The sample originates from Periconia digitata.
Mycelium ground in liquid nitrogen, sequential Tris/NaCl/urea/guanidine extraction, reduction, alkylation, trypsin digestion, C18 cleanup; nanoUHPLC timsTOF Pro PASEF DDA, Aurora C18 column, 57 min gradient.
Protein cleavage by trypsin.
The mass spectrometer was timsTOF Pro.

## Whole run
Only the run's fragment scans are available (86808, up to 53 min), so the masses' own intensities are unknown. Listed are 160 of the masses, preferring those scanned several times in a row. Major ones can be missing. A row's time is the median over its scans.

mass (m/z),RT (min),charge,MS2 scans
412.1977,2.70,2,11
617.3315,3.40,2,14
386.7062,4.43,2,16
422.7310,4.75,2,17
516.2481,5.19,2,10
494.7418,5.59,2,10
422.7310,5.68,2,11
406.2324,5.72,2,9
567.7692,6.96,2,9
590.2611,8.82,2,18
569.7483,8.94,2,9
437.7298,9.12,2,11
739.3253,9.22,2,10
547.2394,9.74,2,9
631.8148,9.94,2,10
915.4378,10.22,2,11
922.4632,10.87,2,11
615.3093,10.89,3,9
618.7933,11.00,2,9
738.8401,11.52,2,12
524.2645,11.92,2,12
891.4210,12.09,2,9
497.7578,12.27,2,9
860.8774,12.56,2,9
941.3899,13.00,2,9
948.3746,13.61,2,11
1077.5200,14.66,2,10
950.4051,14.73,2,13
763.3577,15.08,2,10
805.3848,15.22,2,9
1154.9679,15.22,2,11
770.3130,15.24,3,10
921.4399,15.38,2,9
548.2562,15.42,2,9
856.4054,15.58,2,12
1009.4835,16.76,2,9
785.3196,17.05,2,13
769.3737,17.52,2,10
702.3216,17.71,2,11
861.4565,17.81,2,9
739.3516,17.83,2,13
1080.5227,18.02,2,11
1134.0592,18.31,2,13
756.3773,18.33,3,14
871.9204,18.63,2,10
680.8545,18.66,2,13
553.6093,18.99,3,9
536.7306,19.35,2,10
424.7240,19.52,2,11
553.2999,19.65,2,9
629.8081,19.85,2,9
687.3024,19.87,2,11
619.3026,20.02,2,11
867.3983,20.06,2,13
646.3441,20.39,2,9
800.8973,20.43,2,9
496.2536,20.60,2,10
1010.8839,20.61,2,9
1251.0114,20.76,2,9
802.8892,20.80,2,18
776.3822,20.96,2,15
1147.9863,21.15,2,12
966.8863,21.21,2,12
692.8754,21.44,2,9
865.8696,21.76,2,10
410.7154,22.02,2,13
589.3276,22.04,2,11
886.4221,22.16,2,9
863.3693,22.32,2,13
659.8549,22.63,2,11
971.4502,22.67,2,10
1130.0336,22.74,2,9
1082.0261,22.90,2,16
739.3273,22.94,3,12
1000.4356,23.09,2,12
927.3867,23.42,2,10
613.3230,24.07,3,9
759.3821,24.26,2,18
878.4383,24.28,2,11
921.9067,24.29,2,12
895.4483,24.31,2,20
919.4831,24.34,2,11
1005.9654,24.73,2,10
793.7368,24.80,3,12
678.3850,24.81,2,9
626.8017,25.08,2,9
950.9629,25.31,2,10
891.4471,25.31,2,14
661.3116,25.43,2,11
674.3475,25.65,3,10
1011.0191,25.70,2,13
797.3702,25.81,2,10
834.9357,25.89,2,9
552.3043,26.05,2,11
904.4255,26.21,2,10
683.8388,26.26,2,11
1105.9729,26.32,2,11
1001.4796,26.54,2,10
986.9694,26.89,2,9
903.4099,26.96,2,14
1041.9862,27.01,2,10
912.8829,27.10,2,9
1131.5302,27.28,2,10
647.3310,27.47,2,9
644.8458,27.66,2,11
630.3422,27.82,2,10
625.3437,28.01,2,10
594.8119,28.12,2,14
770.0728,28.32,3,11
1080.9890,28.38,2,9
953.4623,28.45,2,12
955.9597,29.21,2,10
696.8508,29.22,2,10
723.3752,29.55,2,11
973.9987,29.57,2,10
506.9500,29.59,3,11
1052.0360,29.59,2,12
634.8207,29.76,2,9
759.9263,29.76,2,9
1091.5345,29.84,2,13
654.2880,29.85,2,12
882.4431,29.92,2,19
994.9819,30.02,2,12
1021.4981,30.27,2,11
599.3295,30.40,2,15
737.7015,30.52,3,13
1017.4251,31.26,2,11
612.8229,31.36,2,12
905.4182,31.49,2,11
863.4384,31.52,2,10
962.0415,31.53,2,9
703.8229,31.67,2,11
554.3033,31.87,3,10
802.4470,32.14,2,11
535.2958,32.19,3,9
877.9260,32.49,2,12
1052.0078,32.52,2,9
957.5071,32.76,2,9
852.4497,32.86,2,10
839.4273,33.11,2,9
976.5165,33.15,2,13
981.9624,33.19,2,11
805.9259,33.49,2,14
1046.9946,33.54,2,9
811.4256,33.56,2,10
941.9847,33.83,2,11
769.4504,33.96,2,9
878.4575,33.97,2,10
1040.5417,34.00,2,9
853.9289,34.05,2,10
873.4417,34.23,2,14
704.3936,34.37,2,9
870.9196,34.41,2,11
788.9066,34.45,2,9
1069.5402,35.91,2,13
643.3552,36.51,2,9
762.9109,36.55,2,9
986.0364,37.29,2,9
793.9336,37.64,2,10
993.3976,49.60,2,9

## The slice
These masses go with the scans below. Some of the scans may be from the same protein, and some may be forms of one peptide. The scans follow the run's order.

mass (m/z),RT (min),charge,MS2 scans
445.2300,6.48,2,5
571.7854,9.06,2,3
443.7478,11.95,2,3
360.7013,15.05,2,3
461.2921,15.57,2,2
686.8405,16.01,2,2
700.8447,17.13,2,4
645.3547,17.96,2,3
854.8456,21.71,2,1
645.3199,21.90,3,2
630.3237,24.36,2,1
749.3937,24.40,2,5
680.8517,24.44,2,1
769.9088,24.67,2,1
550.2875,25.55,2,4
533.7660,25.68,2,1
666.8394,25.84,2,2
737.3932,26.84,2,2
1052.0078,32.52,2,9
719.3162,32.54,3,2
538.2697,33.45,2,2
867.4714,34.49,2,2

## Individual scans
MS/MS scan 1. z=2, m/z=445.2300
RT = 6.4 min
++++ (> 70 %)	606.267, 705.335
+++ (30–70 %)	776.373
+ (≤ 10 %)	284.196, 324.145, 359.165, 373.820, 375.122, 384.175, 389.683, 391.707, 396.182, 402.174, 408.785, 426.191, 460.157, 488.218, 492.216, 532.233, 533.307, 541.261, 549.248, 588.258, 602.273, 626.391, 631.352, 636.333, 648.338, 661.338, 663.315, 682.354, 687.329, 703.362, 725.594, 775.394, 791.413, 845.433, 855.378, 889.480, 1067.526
Call: LAVGGSEEK
Conf.: firm
Source protein: Altered inheritance of mitochondria protein 21 (PDIGIT_LOCUS13739, A0A9W4USB4)
Assignments:
| m/z | ion |
|---|---|
| 549.248 | y5 |
| 606.267 | y6 |
| 705.335 | y7 |
| 776.373 | y8 |
| 284.196 | b3 |
| 588.258 | y6-H2O |
| 687.329 | y7-H2O |

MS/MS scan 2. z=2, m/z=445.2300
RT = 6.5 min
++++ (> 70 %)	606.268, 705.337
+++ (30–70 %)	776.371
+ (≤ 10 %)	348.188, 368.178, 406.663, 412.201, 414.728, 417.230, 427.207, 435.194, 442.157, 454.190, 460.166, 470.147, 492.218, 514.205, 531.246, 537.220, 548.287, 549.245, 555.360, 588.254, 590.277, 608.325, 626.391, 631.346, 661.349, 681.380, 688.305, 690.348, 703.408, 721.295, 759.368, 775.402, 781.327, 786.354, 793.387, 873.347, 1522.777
The same precursor as scan 1 and at about the same time. Shared peaks include that scan's y5, y6, y7 and y8.
Call: LAVGGSEEK
Conf.: firm
Source protein: Altered inheritance of mitochondria protein 21 (PDIGIT_LOCUS13739, A0A9W4USB4)
Assignments:
| m/z | ion |
|---|---|
| 549.245 | y5 |
| 606.268 | y6 |
| 705.337 | y7 |
| 776.371 | y8 |
| 531.246 | y5-H2O |
| 588.254 | y6-H2O |
| 688.305 | y7-NH3 |

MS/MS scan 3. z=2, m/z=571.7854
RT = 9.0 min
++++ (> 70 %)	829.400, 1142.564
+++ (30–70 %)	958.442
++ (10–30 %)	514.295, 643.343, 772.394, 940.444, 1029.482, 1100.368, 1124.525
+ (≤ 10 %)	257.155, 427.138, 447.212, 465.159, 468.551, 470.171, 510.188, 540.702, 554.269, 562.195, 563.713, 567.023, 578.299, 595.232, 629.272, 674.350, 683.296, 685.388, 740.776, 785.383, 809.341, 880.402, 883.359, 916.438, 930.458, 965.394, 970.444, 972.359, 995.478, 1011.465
Call: LAEGEEPAAQK
Conf.: firm
Source protein: Short chain dehydrogenase (PDIGIT_LOCUS4253, A0A9W4U831)
Assignments:
| m/z | ion |
|---|---|
| 514.295 | y5 |
| 643.343 | y6 |
| 772.394 | y7 |
| 829.400 | y8 |
| 958.442 | y9 |
| 1029.482 | y10 |
| 629.272 | b6 |
| 940.444 | y9-H2O |
| 1011.465 | y10-H2O |
| 1142.564 | prec |

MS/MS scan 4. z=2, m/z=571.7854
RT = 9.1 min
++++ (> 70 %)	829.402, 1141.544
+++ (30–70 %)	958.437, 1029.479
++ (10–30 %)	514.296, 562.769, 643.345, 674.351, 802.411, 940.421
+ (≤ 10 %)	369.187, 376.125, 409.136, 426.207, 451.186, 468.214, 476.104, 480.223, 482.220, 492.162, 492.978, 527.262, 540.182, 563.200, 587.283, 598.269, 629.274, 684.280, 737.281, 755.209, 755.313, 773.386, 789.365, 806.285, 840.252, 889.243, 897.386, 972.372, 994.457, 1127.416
The same precursor as scan 3 and at about the same time. Shared peaks include scan 3's b6, y5, y8, y9 and y10.
Call: LAEGEEPAAQK
Conf.: firm
Source protein: Short chain dehydrogenase (PDIGIT_LOCUS4253, A0A9W4U831)
Assignments:
| m/z | ion |
|---|---|
| 514.296 | y5 |
| 829.402 | y8 |
| 958.437 | y9 |
| 1029.479 | y10 |
| 629.274 | b6 |
| 482.220 | b5-H2O |

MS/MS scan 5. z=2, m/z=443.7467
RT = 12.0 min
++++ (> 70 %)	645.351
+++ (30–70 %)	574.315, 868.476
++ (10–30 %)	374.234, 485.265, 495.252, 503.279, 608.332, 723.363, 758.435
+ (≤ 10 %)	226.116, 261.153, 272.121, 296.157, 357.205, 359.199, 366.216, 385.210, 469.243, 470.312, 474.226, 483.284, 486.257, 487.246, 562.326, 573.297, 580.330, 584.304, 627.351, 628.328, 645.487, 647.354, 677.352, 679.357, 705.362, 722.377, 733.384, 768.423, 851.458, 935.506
Call: QLAAELNK
Conf.: firm
Source protein: Short chain dehydrogenase (PDIGIT_LOCUS4253, A0A9W4U831)
Assignments:
| m/z | ion |
|---|---|
| 261.153 | y2 |
| 374.234 | y3 |
| 503.279 | y4 |
| 574.315 | y5 |
| 645.351 | y6 |
| 758.435 | y7 |
| 485.265 | y4-H2O |
| 486.257 | y4-NH3 |
| 628.328 | y6-NH3 |
| 296.157 | b3-NH3 |
| 495.252 | b5-H2O |
| 608.332 | b6-H2O |
| 722.377 | b7-H2O |
| 723.363 | b7-NH3 |
| 272.121 | int AAE |

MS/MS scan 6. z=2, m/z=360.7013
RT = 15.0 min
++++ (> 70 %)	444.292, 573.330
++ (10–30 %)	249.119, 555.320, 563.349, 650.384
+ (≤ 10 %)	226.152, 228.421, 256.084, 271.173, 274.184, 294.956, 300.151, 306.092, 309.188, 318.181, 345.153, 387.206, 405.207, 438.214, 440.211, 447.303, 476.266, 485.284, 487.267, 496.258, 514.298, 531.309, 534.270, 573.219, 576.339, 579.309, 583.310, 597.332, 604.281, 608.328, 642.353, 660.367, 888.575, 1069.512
Call: not identified

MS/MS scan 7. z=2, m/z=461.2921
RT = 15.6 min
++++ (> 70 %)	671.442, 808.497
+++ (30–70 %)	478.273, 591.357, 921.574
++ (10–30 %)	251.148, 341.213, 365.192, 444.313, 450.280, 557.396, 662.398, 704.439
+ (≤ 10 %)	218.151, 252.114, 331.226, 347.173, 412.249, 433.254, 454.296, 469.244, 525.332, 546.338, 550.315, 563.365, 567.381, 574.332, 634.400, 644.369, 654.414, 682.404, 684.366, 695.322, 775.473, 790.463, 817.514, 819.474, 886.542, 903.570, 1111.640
Call: LHNILLAK
Conf.: firm
Source protein: Short chain dehydrogenase (PDIGIT_LOCUS4253, A0A9W4U831)
Assignments:
| m/z | ion |
|---|---|
| 218.151 | y2 |
| 331.226 | y3 |
| 444.313 | y4 |
| 557.396 | y5 |
| 671.442 | y6 |
| 808.497 | y7 |
| 251.148 | b2 |
| 365.192 | b3 |
| 478.273 | b4 |
| 591.357 | b5 |
| 704.439 | b6 |
| 775.473 | b7 |
| 654.414 | y6-NH3 |
| 574.332 | b5-NH3 |
| 450.280 | a4 |
| 563.365 | a5 |
| 921.574 | prec |
| 341.213 | int NIL |
| 454.296 | int NILL |

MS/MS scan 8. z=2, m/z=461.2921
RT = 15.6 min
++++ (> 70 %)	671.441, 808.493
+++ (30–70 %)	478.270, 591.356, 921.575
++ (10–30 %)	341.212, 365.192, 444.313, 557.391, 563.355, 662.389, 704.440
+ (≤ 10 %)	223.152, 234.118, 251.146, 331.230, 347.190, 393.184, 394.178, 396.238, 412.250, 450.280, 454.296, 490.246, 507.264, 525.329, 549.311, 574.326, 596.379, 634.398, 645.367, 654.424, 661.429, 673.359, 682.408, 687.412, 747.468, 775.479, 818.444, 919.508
Same precursor as scan 7 and at about the same time. The peaks in common include scan 7's b5, b6, b7, y3, y4, y5, y6 and y7.
Call: LHNILLAK
Conf.: firm
Source protein: Short chain dehydrogenase (PDIGIT_LOCUS4253, A0A9W4U831)
Assignments:
| m/z | ion |
|---|---|
| 331.230 | y3 |
| 444.313 | y4 |
| 557.391 | y5 |
| 671.441 | y6 |
| 808.493 | y7 |
| 251.146 | b2 |
| 365.192 | b3 |
| 478.270 | b4 |
| 591.356 | b5 |
| 704.440 | b6 |
| 775.479 | b7 |
| 654.424 | y6-NH3 |
| 396.238 | y7-NH3++ |
| 574.326 | b5-NH3 |
| 687.412 | b6-NH3 |
| 223.152 | a2 |
| 450.280 | a4 |
| 921.575 | prec |
| 341.212 | int NIL |
| 454.296 | int NILL |

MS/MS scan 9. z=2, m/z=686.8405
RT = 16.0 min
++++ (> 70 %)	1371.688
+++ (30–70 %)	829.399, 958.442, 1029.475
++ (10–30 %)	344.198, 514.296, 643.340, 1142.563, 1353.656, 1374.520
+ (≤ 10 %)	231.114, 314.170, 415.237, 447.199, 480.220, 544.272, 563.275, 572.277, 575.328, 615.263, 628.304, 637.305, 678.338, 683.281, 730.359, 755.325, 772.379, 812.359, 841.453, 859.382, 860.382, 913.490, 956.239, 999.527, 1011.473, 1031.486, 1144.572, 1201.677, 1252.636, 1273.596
Compared with scan 3, this peptide measures about 230.11 Da heavier. Shared peaks include scan 3's y5, y6, y7, y8, y9 and y10. Moved by the same mass: that scan's b6 to 859.382 (b8 here).
Call: VMLAEGEEPAAQK
Conf.: firm
Source protein: Short chain dehydrogenase (PDIGIT_LOCUS4253, A0A9W4U831)
Assignments:
| m/z | ion |
|---|---|
| 514.296 | y5 |
| 643.340 | y6 |
| 772.379 | y7 |
| 829.399 | y8 |
| 958.442 | y9 |
| 1029.475 | y10 |
| 1142.563 | y11 |
| 1273.596 | y12 |
| 637.305 | y12++ |
| 231.114 | b2 |
| 344.198 | b3 |
| 415.237 | b4 |
| 544.272 | b5 |
| 859.382 | b8 |
| 1011.473 | y10-H2O |
| 563.275 | y11-NH3++ |
| 628.304 | y12-H2O++ |
| 314.170 | int LAE |

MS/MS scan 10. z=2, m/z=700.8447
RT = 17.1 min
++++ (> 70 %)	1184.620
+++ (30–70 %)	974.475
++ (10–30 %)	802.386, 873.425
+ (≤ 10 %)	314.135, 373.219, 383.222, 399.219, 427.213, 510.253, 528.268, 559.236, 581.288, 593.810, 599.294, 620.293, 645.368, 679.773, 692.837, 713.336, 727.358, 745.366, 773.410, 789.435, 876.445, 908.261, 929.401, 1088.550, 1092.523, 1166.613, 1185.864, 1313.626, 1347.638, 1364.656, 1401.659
Call: SEPITAGASDVEPK
Conf.: firm
Source protein: Altered inheritance of mitochondria protein 21 (PDIGIT_LOCUS13739, A0A9W4USB4)
Assignments:
| m/z | ion |
|---|---|
| 745.366 | y7 |
| 802.386 | y8 |
| 873.425 | y9 |
| 974.475 | y10 |
| 1184.620 | y12 |
| 1313.626 | y13 |
| 314.135 | b3 |
| 427.213 | b4 |
| 528.268 | b5 |
| 599.294 | b6 |
| 727.358 | b8 |
| 929.401 | b10 |
| 1166.613 | y12-H2O |
| 510.253 | b5-H2O |
| 581.288 | b6-H2O |
| 399.219 | a4 |

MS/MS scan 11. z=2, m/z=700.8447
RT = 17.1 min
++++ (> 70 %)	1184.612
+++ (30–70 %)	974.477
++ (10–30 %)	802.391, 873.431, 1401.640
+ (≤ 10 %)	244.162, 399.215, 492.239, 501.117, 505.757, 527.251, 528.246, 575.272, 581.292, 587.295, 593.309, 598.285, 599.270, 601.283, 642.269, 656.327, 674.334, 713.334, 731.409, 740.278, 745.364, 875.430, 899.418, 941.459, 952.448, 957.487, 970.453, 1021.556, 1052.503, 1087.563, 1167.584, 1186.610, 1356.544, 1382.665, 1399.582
Same precursor as scan 10 and at about the same time. Recurring here: scan 10's y7, y8, y9, y10 and y12.
Call: SEPITAGASDVEPK
Conf.: firm
Source protein: Altered inheritance of mitochondria protein 21 (PDIGIT_LOCUS13739, A0A9W4USB4)
Assignments:
| m/z | ion |
|---|---|
| 244.162 | y2 |
| 587.295 | y5 |
| 674.334 | y6 |
| 745.364 | y7 |
| 802.391 | y8 |
| 873.431 | y9 |
| 974.477 | y10 |
| 1087.563 | y11 |
| 1184.612 | y12 |
| 656.327 | b7 |
| 1167.584 | y12-NH3 |
| 581.292 | b6-H2O |

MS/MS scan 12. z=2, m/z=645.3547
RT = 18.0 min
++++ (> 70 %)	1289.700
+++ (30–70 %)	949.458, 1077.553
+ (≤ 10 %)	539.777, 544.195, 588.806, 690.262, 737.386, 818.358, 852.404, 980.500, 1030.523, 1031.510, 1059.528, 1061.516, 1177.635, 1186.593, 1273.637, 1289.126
Call: no confident match

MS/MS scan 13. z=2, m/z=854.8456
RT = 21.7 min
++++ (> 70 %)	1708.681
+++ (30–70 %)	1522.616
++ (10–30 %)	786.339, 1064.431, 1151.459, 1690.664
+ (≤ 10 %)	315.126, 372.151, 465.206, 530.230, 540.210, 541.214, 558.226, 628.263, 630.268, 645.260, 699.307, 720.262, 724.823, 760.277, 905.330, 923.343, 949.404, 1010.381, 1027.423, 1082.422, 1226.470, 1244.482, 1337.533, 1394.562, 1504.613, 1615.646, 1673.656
Call: GEQGWSDYSAYC(+57.02)ASK
Conf.: firm
Source protein: Short chain dehydrogenase (PDIGIT_LOCUS4253, A0A9W4U831)
Assignments:
| m/z | ion |
|---|---|
| 465.206 | y4 |
| 628.263 | y5 |
| 699.307 | y6 |
| 786.339 | y7 |
| 949.404 | y8 |
| 1064.431 | y9 |
| 1151.459 | y10 |
| 1337.533 | y11 |
| 1394.562 | y12 |
| 1522.616 | y13 |
| 315.126 | b3 |
| 372.151 | b4 |
| 558.226 | b5 |
| 645.260 | b6 |
| 760.277 | b7 |
| 923.343 | b8 |
| 1010.381 | b9 |
| 1244.482 | b11 |
| 1504.613 | y13-H2O |
| 540.210 | b5-H2O |
| 905.330 | b8-H2O |
| 1226.470 | b11-H2O |
| 530.230 | a5 |
| 1708.681 | prec |

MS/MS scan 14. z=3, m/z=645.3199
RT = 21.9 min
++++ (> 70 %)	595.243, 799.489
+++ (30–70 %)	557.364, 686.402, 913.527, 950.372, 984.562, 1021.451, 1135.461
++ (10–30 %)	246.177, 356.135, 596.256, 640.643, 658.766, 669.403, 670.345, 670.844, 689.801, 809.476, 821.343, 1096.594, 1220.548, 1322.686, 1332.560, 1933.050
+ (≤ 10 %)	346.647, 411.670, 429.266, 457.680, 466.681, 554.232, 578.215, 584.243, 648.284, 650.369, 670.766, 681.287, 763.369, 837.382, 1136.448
Call: EEHAQPEEANLEPTLVK
Conf.: firm
Source protein: Altered inheritance of mitochondria protein 21 (PDIGIT_LOCUS13739, A0A9W4USB4)
Assignments:
| m/z | ion |
|---|---|
| 246.177 | y2 |
| 557.364 | y5 |
| 686.402 | y6 |
| 799.489 | y7 |
| 913.527 | y8 |
| 984.562 | y9 |
| 670.345 | y12++ |
| 595.243 | b5 |
| 346.647 | b6++ |
| 821.343 | b7 |
| 950.372 | b8 |
| 1135.461 | b10 |
| 1096.594 | y10-NH3 |
| 1322.686 | y12-NH3 |
| 578.215 | b5-NH3 |
| 466.681 | b8-H2O++ |

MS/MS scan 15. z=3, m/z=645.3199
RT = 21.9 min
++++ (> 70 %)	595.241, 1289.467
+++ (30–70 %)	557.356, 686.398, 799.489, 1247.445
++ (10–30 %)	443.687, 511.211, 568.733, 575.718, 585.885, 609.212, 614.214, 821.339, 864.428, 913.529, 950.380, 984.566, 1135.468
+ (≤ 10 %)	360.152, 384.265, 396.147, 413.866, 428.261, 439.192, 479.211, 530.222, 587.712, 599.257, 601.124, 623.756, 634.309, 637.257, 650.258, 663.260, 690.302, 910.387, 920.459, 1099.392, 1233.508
Same precursor as scan 14 and at about the same time. Recurring here: that scan's b7, b8, b10, y5, y6, y7, y8 and y9.
Call: EEHAQPEEANLEPTLVK
Conf.: firm
Source protein: Altered inheritance of mitochondria protein 21 (PDIGIT_LOCUS13739, A0A9W4USB4)
Assignments:
| m/z | ion |
|---|---|
| 557.356 | y5 |
| 686.398 | y6 |
| 799.489 | y7 |
| 913.529 | y8 |
| 984.566 | y9 |
| 396.147 | b3 |
| 595.241 | b5 |
| 821.339 | b7 |
| 950.380 | b8 |
| 511.211 | b9++ |
| 1135.468 | b10 |

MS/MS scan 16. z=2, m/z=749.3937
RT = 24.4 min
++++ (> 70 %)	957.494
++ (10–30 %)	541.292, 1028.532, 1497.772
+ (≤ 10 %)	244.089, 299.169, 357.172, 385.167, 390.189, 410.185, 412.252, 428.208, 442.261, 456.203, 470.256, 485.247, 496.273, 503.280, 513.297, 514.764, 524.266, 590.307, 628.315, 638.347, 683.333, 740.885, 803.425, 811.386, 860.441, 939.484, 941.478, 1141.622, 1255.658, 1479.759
Call: IENLAPGGGVSLDQK
Conf.: firm
Source protein: Altered inheritance of mitochondria protein 21 (PDIGIT_LOCUS13739, A0A9W4USB4)
Assignments:
| m/z | ion |
|---|---|
| 390.189 | y3 |
| 503.280 | y4 |
| 590.307 | y5 |
| 803.425 | y8 |
| 860.441 | y9 |
| 957.494 | y10 |
| 1028.532 | y11 |
| 514.764 | y11++ |
| 1141.622 | y12 |
| 1255.658 | y13 |
| 357.172 | b3 |
| 470.256 | b4 |
| 541.292 | b5 |
| 638.347 | b6 |
| 939.484 | y10-H2O |
| 524.266 | b5-NH3 |
| 442.261 | a4 |
| 513.297 | a5 |
| 740.885 | prec-NH3++ |
| 1497.772 | prec |
| 244.089 | int EN |
| 299.169 | int NLA |
| 428.208 | int ENLA |

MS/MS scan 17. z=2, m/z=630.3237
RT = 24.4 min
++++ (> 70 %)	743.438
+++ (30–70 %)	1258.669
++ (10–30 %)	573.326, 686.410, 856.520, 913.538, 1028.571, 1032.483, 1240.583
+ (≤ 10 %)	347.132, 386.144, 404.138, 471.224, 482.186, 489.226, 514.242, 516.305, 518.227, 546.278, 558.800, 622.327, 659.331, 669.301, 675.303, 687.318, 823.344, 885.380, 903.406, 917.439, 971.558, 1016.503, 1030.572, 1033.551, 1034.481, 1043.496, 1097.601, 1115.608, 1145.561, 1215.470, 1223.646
Call: GSSDGLGLGLNAAK
Conf.: firm
Source protein: Short chain dehydrogenase (PDIGIT_LOCUS4253, A0A9W4U831)
Assignments:
| m/z | ion |
|---|---|
| 516.305 | y5 |
| 573.326 | y6 |
| 686.410 | y7 |
| 743.438 | y8 |
| 856.520 | y9 |
| 913.538 | y10 |
| 1028.571 | y11 |
| 1115.608 | y12 |
| 404.138 | b5 |
| 687.318 | b8 |
| 1097.601 | y12-H2O |
| 659.331 | a8 |

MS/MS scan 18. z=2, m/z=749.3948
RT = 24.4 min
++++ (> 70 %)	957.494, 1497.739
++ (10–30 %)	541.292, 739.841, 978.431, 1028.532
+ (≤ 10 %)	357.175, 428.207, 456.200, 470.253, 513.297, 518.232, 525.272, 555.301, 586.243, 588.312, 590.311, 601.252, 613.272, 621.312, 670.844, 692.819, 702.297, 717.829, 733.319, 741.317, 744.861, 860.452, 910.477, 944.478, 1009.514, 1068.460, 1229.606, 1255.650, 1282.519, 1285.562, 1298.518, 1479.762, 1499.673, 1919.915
The same precursor as scan 16 and at about the same time. Recurring here: scan 16's b3, b4, b5, y5, y9, y10, y11 and y13.
Call: IENLAPGGGVSLDQK
Conf.: good
Source protein: Altered inheritance of mitochondria protein 21 (PDIGIT_LOCUS13739, A0A9W4USB4)
Assignments:
| m/z | ion |
|---|---|
| 590.311 | y5 |
| 860.452 | y9 |
| 957.494 | y10 |
| 1028.532 | y11 |
| 1255.650 | y13 |
| 357.175 | b3 |
| 470.253 | b4 |
| 541.292 | b5 |
| 621.312 | b6-NH3 |
| 513.297 | a5 |

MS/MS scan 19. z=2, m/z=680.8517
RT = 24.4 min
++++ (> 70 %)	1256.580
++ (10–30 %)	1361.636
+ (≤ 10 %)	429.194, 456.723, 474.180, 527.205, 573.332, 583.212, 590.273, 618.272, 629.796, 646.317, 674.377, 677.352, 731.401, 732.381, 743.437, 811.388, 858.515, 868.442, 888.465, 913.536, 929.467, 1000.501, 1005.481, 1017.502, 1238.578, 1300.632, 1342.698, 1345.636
Relative to scan 17, the neutral mass is about 101.06 Da heavier. Recurring here: scan 17's y6, y8 and y10.
Call: TGSSDGLGLGLNAAK
Conf.: tentative
Source protein: Short chain dehydrogenase (PDIGIT_LOCUS4253, A0A9W4U831), if the peptide is right
Assignments:
| m/z | ion |
|---|---|
| 573.332 | y6 |
| 743.437 | y8 |
| 913.536 | y10 |
| 618.272 | b7 |

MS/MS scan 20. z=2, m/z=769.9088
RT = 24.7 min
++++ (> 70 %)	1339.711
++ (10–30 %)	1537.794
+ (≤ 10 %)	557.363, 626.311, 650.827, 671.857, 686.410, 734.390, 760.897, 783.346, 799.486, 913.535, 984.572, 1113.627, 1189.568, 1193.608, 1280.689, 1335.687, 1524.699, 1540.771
Compared with scan 14, the neutral mass is about 395.13 Da lighter. Shared peaks include that scan's y5, y6, y7, y8 and y9.
Call: AQPEEANLEPTLVK
Conf.: firm
Source protein: Altered inheritance of mitochondria protein 21 (PDIGIT_LOCUS13739, A0A9W4USB4)
Assignments:
| m/z | ion |
|---|---|
| 557.363 | y5 |
| 686.410 | y6 |
| 799.486 | y7 |
| 913.535 | y8 |
| 984.572 | y9 |
| 1113.627 | y10 |
| 1339.711 | y12 |
| 734.390 | y13++ |
| 760.897 | prec-H2O++ |

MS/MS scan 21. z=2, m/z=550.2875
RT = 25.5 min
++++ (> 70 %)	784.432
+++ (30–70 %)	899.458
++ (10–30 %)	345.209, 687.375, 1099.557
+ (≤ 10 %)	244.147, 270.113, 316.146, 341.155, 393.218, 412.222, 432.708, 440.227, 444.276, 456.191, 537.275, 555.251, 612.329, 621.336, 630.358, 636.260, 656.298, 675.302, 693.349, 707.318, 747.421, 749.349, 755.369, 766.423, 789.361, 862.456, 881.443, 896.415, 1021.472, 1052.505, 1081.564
Call: SLDPGWVPTK
Conf.: firm
Source protein: Short chain dehydrogenase (PDIGIT_LOCUS4253, A0A9W4U831)
Assignments:
| m/z | ion |
|---|---|
| 345.209 | y3 |
| 444.276 | y4 |
| 630.358 | y5 |
| 687.375 | y6 |
| 784.432 | y7 |
| 899.458 | y8 |
| 316.146 | b3 |
| 656.298 | b6 |
| 755.369 | b7 |
| 766.423 | y7-H2O |
| 881.443 | y8-H2O |
| 341.155 | int PGW |
| 440.227 | int PGWV |
| 537.275 | int PGWVP |

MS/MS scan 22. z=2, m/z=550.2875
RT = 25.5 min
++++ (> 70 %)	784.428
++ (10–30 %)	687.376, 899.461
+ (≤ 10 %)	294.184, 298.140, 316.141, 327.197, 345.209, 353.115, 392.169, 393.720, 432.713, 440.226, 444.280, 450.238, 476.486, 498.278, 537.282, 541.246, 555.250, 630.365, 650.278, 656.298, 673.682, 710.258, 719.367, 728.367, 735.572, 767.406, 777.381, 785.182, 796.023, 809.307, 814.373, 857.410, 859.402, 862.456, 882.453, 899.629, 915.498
The same precursor as scan 21 and at about the same time. The peaks in common include scan 21's b6, y3, y4, y5, y6, y7 and y8.
Call: SLDPGWVPTK
Conf.: firm
Source protein: Short chain dehydrogenase (PDIGIT_LOCUS4253, A0A9W4U831)
Assignments:
| m/z | ion |
|---|---|
| 345.209 | y3 |
| 444.280 | y4 |
| 630.365 | y5 |
| 687.376 | y6 |
| 784.428 | y7 |
| 899.461 | y8 |
| 450.238 | y8++ |
| 656.298 | b6 |
| 327.197 | y3-H2O |
| 767.406 | y7-NH3 |
| 882.453 | y8-NH3 |
| 298.140 | b3-H2O |
| 440.226 | int PGWV |
| 537.282 | int PGWVP |

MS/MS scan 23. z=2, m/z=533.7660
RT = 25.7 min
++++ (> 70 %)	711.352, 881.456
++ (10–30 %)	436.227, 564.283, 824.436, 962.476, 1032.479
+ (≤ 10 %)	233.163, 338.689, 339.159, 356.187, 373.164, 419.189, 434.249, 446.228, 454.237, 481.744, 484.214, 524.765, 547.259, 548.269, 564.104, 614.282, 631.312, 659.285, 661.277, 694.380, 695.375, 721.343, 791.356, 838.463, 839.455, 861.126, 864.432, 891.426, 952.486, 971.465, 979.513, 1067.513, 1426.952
Call: NAGLFQGGFR
Conf.: firm
Source protein: Short chain dehydrogenase (PDIGIT_LOCUS4253, A0A9W4U831)
Assignments:
| m/z | ion |
|---|---|
| 436.227 | y4 |
| 564.283 | y5 |
| 711.352 | y6 |
| 824.436 | y7 |
| 881.456 | y8 |
| 952.486 | y9 |
| 356.187 | b4 |
| 631.312 | b6 |
| 547.259 | y5-NH3 |
| 864.432 | y8-NH3 |
| 339.159 | b4-NH3 |
| 614.282 | b6-NH3 |
| 524.765 | prec-H2O++ |

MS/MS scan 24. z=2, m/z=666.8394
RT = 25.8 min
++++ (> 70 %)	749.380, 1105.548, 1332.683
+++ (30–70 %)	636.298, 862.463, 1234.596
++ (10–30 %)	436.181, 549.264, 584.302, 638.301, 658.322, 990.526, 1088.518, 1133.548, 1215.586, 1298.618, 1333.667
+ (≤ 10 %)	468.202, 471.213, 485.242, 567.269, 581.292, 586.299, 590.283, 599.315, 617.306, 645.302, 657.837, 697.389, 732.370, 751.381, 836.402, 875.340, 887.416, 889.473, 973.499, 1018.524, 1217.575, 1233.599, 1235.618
Call: VQDQLLSIC(+57.02)EK
Conf.: firm
Source protein: Short chain dehydrogenase (PDIGIT_LOCUS4253, A0A9W4U831)
Assignments:
| m/z | ion |
|---|---|
| 436.181 | y3 |
| 549.264 | y4 |
| 636.298 | y5 |
| 749.380 | y6 |
| 862.463 | y7 |
| 990.526 | y8 |
| 1105.548 | y9 |
| 1233.599 | y10 |
| 617.306 | y10++ |
| 471.213 | b4 |
| 584.302 | b5 |
| 697.389 | b6 |
| 732.370 | y6-NH3 |
| 973.499 | y8-NH3 |
| 1088.518 | y9-NH3 |
| 1215.586 | y10-H2O |
| 567.269 | b5-NH3 |
| 657.837 | prec-H2O++ |
| 658.322 | prec-NH3++ |

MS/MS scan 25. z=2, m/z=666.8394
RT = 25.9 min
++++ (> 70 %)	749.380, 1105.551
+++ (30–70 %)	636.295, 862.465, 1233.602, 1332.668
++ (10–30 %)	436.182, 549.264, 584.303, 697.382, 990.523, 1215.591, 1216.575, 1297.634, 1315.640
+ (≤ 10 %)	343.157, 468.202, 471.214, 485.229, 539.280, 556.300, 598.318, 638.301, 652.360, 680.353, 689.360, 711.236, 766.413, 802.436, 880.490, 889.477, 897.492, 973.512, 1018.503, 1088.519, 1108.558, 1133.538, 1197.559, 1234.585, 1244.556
The same precursor as scan 24 and at about the same time. Shared peaks include that scan's y3, y4, y5, y6, y7, y8, y9 and y10.
Call: VQDQLLSIC(+57.02)EK
Conf.: firm
Source protein: Short chain dehydrogenase (PDIGIT_LOCUS4253, A0A9W4U831)
Assignments:
| m/z | ion |
|---|---|
| 436.182 | y3 |
| 549.264 | y4 |
| 636.295 | y5 |
| 749.380 | y6 |
| 862.465 | y7 |
| 990.523 | y8 |
| 1105.551 | y9 |
| 1233.602 | y10 |
| 343.157 | b3 |
| 471.214 | b4 |
| 584.303 | b5 |
| 697.382 | b6 |
| 897.492 | b8 |
| 973.512 | y8-NH3 |
| 1088.519 | y9-NH3 |
| 1215.591 | y10-H2O |
| 1216.575 | y10-NH3 |
| 680.353 | b6-NH3 |
| 766.413 | b7-H2O |
| 556.300 | a5 |
| 1332.668 | prec |
| 485.229 | int QDQL |
Likely co-fragmented peptide: VTDESLVEWQK, charge 2, m/z 667.34; its peaks: y5 689.360, y6 802.436, y9 1133.538, y10 1234.585

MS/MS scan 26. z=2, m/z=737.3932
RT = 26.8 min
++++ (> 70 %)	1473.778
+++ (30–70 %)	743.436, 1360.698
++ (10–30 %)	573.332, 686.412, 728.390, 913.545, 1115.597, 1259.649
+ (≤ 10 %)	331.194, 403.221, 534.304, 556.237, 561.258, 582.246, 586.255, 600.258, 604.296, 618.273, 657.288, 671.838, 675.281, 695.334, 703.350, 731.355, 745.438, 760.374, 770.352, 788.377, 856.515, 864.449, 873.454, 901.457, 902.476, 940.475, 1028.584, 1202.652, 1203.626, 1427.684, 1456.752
Relative to scan 17, the neutral mass is about 214.14 Da heavier. The peaks in common include that scan's y6, y7, y8, y9, y10, y11 and y12. Moved by the same mass: scan 17's b5 to 618.273 (b7 here), b8 to 901.457 (b10 here).
Call: ITGSSDGLGLGLNAAK
Conf.: firm
Source protein: Short chain dehydrogenase (PDIGIT_LOCUS4253, A0A9W4U831)
Assignments:
| m/z | ion |
|---|---|
| 403.221 | y4 |
| 573.332 | y6 |
| 686.412 | y7 |
| 743.436 | y8 |
| 856.515 | y9 |
| 913.545 | y10 |
| 1028.584 | y11 |
| 1115.597 | y12 |
| 1202.652 | y13 |
| 1259.649 | y14 |
| 1360.698 | y15 |
| 561.258 | b6 |
| 618.273 | b7 |
| 731.355 | b8 |
| 788.377 | b9 |
| 901.457 | b10 |
| 671.838 | y15-H2O++ |
| 600.258 | b7-H2O |
| 770.352 | b9-H2O |
| 940.475 | b11-H2O |
| 760.374 | a9 |
| 728.390 | prec-H2O++ |
| 1473.778 | prec |

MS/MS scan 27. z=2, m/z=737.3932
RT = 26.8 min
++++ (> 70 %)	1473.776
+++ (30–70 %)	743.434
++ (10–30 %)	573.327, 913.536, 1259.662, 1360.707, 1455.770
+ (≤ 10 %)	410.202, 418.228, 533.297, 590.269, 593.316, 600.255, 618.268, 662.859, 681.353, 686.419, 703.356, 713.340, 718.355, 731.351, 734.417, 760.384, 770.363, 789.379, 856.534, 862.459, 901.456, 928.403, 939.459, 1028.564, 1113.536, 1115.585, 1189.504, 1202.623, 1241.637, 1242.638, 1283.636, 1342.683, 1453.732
The same precursor as scan 26 and at about the same time. The peaks in common include scan 26's y7, y8, y9, y10, y11, y12, y14 and y15.
Call: ITGSSDGLGLGLNAAK
Conf.: firm
Source protein: Short chain dehydrogenase (PDIGIT_LOCUS4253, A0A9W4U831)
Assignments:
| m/z | ion |
|---|---|
| 573.327 | y6 |
| 686.419 | y7 |
| 743.434 | y8 |
| 856.534 | y9 |
| 913.536 | y10 |
| 1028.564 | y11 |
| 1115.585 | y12 |
| 1202.623 | y13 |
| 1259.662 | y14 |
| 1360.707 | y15 |
| 618.268 | b7 |
| 731.351 | b8 |
| 901.456 | b10 |
| 593.316 | y13-NH3++ |
| 1241.637 | y14-H2O |
| 1242.638 | y14-NH3 |
| 1342.683 | y15-H2O |
| 600.255 | b7-H2O |
| 713.340 | b8-H2O |
| 770.363 | b9-H2O |
| 590.269 | a7 |
| 703.356 | a8 |
| 1473.776 | prec |

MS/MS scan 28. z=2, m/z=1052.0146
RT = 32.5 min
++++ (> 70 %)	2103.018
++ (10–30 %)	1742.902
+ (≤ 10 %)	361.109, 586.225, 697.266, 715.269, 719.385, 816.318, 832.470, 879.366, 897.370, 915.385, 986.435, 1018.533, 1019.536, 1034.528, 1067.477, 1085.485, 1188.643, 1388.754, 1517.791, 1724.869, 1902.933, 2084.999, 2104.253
Call: EAC(+57.02)PGAETVAVGELGTIAETK
Conf.: firm
Source protein: Short chain dehydrogenase (PDIGIT_LOCUS4253, A0A9W4U831)
Assignments:
| m/z | ion |
|---|---|
| 719.385 | y7 |
| 832.470 | y8 |
| 1018.533 | y10 |
| 1188.643 | y12 |
| 1388.754 | y14 |
| 1517.791 | y15 |
| 1742.902 | y18 |
| 1902.933 | y19 |
| 361.109 | b3 |
| 586.225 | b6 |
| 715.269 | b7 |
| 816.318 | b8 |
| 915.385 | b9 |
| 1085.485 | b11 |
| 697.266 | b7-H2O |
| 897.370 | b9-H2O |
| 1067.477 | b11-H2O |
| 2103.018 | prec |
| 1019.536 | y10 isotope |

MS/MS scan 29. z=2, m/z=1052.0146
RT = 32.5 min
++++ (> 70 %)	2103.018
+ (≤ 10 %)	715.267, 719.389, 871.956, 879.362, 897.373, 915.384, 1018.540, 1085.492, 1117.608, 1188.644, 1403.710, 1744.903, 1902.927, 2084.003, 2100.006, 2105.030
Same precursor as scan 28 and at about the same time. The peaks in common include scan 28's b7, b9, b11, y7, y10, y12 and y19.
Call: EAC(+57.02)PGAETVAVGELGTIAETK
Conf.: good
Source protein: Short chain dehydrogenase (PDIGIT_LOCUS4253, A0A9W4U831)
Assignments:
| m/z | ion |
|---|---|
| 719.389 | y7 |
| 1018.540 | y10 |
| 1117.608 | y11 |
| 1188.644 | y12 |
| 871.956 | y18++ |
| 1902.927 | y19 |
| 715.267 | b7 |
| 915.384 | b9 |
| 1085.492 | b11 |
| 897.373 | b9-H2O |
| 2103.018 | prec |

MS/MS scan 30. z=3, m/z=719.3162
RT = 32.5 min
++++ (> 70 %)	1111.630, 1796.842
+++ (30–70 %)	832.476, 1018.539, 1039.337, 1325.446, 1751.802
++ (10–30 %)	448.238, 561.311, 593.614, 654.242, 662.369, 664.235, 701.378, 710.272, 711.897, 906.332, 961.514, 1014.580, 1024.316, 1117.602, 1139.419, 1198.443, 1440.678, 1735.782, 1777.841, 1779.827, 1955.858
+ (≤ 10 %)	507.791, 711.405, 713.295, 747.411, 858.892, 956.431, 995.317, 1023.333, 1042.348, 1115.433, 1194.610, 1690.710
Call: EAC(+57.02)PGAETVAVGELGTIAETK plus an iron(III) ion in place of three protons (+52.911 Da), site not determined
Conf.: tentative
Source protein: Short chain dehydrogenase (PDIGIT_LOCUS4253, A0A9W4U831), if the peptide is right
Assignments:
| m/z | ion |
|---|---|
| 448.238 | y4 |
| 662.369 | y6 |
| 832.476 | y8 |
| 961.514 | y9 |
| 1018.539 | y10 |
| 1117.602 | y11 |
| 1955.858 | y19 |
| 1039.337 | b10 |
| 701.378 | y7-H2O |
| 1690.710 | b17-H2O |

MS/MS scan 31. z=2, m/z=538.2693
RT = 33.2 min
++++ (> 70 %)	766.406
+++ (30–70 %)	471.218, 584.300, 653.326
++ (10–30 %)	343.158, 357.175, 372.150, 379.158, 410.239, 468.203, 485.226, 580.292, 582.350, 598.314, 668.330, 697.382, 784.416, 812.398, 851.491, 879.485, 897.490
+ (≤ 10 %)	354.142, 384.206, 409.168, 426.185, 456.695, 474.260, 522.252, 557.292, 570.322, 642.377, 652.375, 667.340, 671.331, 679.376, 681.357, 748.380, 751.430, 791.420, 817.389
Against scan 24, this peptide measures about 257.14 Da lighter. Recurring here: scan 24's b4, b5 and b6. Shifted by that mass: that scan's y5 to 379.158 (y3 here).
Call: VQDQLLSIC(+57.02)
Conf.: firm
Source protein: Short chain dehydrogenase (PDIGIT_LOCUS4253, A0A9W4U831)
Assignments:
| m/z | ion |
|---|---|
| 379.158 | y3 |
| 343.158 | b3 |
| 471.218 | b4 |
| 584.300 | b5 |
| 697.382 | b6 |
| 784.416 | b7 |
| 897.490 | b8 |
| 679.376 | b6-H2O |
| 766.406 | b7-H2O |
| 879.485 | b8-H2O |
| 357.175 | int DQL |
| 372.150 | int QDQ |

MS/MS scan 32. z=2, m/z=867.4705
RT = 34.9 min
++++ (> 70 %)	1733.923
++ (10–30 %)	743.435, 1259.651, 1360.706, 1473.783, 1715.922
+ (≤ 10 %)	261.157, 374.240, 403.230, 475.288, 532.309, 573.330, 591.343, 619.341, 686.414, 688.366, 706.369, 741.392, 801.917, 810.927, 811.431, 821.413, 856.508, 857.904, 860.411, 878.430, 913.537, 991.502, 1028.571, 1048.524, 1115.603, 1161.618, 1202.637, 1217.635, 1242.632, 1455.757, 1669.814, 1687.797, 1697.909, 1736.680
Relative to scan 26, this peptide measures about 260.15 Da heavier. Shared peaks include that scan's y8, y9, y10, y11, y12, y13, y14 and y15. Shifted by that mass: scan 26's b6 to 821.413 (b8 here), b7 to 878.430 (b9 here), b8 to 991.502 (b10 here), b9 to 1048.524 (b11 here), b10 to 1161.618 (b12 here).
Call: IFITGSSDGLGLGLNAAK
Conf.: firm
Source protein: Short chain dehydrogenase (PDIGIT_LOCUS4253, A0A9W4U831)
Assignments:
| m/z | ion |
|---|---|
| 403.230 | y4 |
| 573.330 | y6 |
| 686.414 | y7 |
| 743.435 | y8 |
| 856.508 | y9 |
| 913.537 | y10 |
| 1028.571 | y11 |
| 1115.603 | y12 |
| 1202.637 | y13 |
| 1259.651 | y14 |
| 1360.706 | y15 |
| 1473.783 | y16 |
| 810.927 | y17++ |
| 261.157 | b2 |
| 374.240 | b3 |
| 475.288 | b4 |
| 532.309 | b5 |
| 619.341 | b6 |
| 706.369 | b7 |
| 821.413 | b8 |
| 878.430 | b9 |
| 991.502 | b10 |
| 1048.524 | b11 |
| 1161.618 | b12 |
| 1242.632 | y14-NH3 |
| 1455.757 | y16-H2O |
| 801.917 | y17-H2O++ |
| 688.366 | b7-H2O |
| 860.411 | b9-H2O |
| 591.343 | a6 |
| 1733.923 | prec |

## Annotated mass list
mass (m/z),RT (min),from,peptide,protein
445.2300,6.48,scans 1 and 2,LAVGGSEEK,Altered inheritance of mitochondria protein 21 (A0A9W4USB4)
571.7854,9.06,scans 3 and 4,LAEGEEPAAQK,Short chain dehydrogenase (A0A9W4U831)
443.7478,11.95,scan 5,QLAAELNK,Short chain dehydrogenase (A0A9W4U831)
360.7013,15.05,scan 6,no label,-
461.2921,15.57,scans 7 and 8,LHNILLAK,Short chain dehydrogenase (A0A9W4U831)
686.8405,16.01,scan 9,VMLAEGEEPAAQK,Short chain dehydrogenase (A0A9W4U831)
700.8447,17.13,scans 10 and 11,SEPITAGASDVEPK,Altered inheritance of mitochondria protein 21 (A0A9W4USB4)
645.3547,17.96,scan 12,no label,-
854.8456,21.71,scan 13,GEQGWSDYSAYC(+57.02)ASK,Short chain dehydrogenase (A0A9W4U831)
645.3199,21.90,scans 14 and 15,EEHAQPEEANLEPTLVK,Altered inheritance of mitochondria protein 21 (A0A9W4USB4)
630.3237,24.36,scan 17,GSSDGLGLGLNAAK,Short chain dehydrogenase (A0A9W4U831)
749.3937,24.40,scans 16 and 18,IENLAPGGGVSLDQK,Altered inheritance of mitochondria protein 21 (A0A9W4USB4)
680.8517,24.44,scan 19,TGSSDGLGLGLNAAK (uncertain),"Short chain dehydrogenase (A0A9W4U831), if the peptide is right"
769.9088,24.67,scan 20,AQPEEANLEPTLVK,Altered inheritance of mitochondria protein 21 (A0A9W4USB4)
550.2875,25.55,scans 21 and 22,SLDPGWVPTK,Short chain dehydrogenase (A0A9W4U831)
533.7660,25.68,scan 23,NAGLFQGGFR,Short chain dehydrogenase (A0A9W4U831)
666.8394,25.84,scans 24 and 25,VQDQLLSIC(+57.02)EK,Short chain dehydrogenase (A0A9W4U831)
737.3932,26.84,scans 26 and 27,ITGSSDGLGLGLNAAK,Short chain dehydrogenase (A0A9W4U831)
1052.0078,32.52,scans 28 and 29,EAC(+57.02)PGAETVAVGELGTIAETK,Short chain dehydrogenase (A0A9W4U831)
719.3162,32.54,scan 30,"EAC(+57.02)PGAETVAVGELGTIAETK, carrying an iron(III) ion in place of three protons (+52.911 Da) at an undetermined site (only a guess)","Short chain dehydrogenase (A0A9W4U831), if the peptide is right"
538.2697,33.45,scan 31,VQDQLLSIC(+57.02),Short chain dehydrogenase (A0A9W4U831)
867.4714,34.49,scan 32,IFITGSSDGLGLGLNAAK,Short chain dehydrogenase (A0A9W4U831)

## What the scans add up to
- Scans 1, 2, 10, 11, 14, 15, 16, 18 and 20: 5 peptides of Altered inheritance of mitochondria protein 21 (PDIGIT_LOCUS13739, A0A9W4USB4). These scans cover residues 894-910, 940-968 and 983-991 of its 999 residues.
- Scans 3, 4, 5, 7, 8, 9, 13, 17, 21, 22, 23, 24, 25, 26, 27, 28, 29, 31 and 32: 13 peptides of Short chain dehydrogenase (PDIGIT_LOCUS4253, A0A9W4U831). These scans cover residues 4-21, 45-73, 83-92, 146-168, 181-190, 208-220 and 243-253 of its 260 residues. Scans 19 and 30 may belong here too.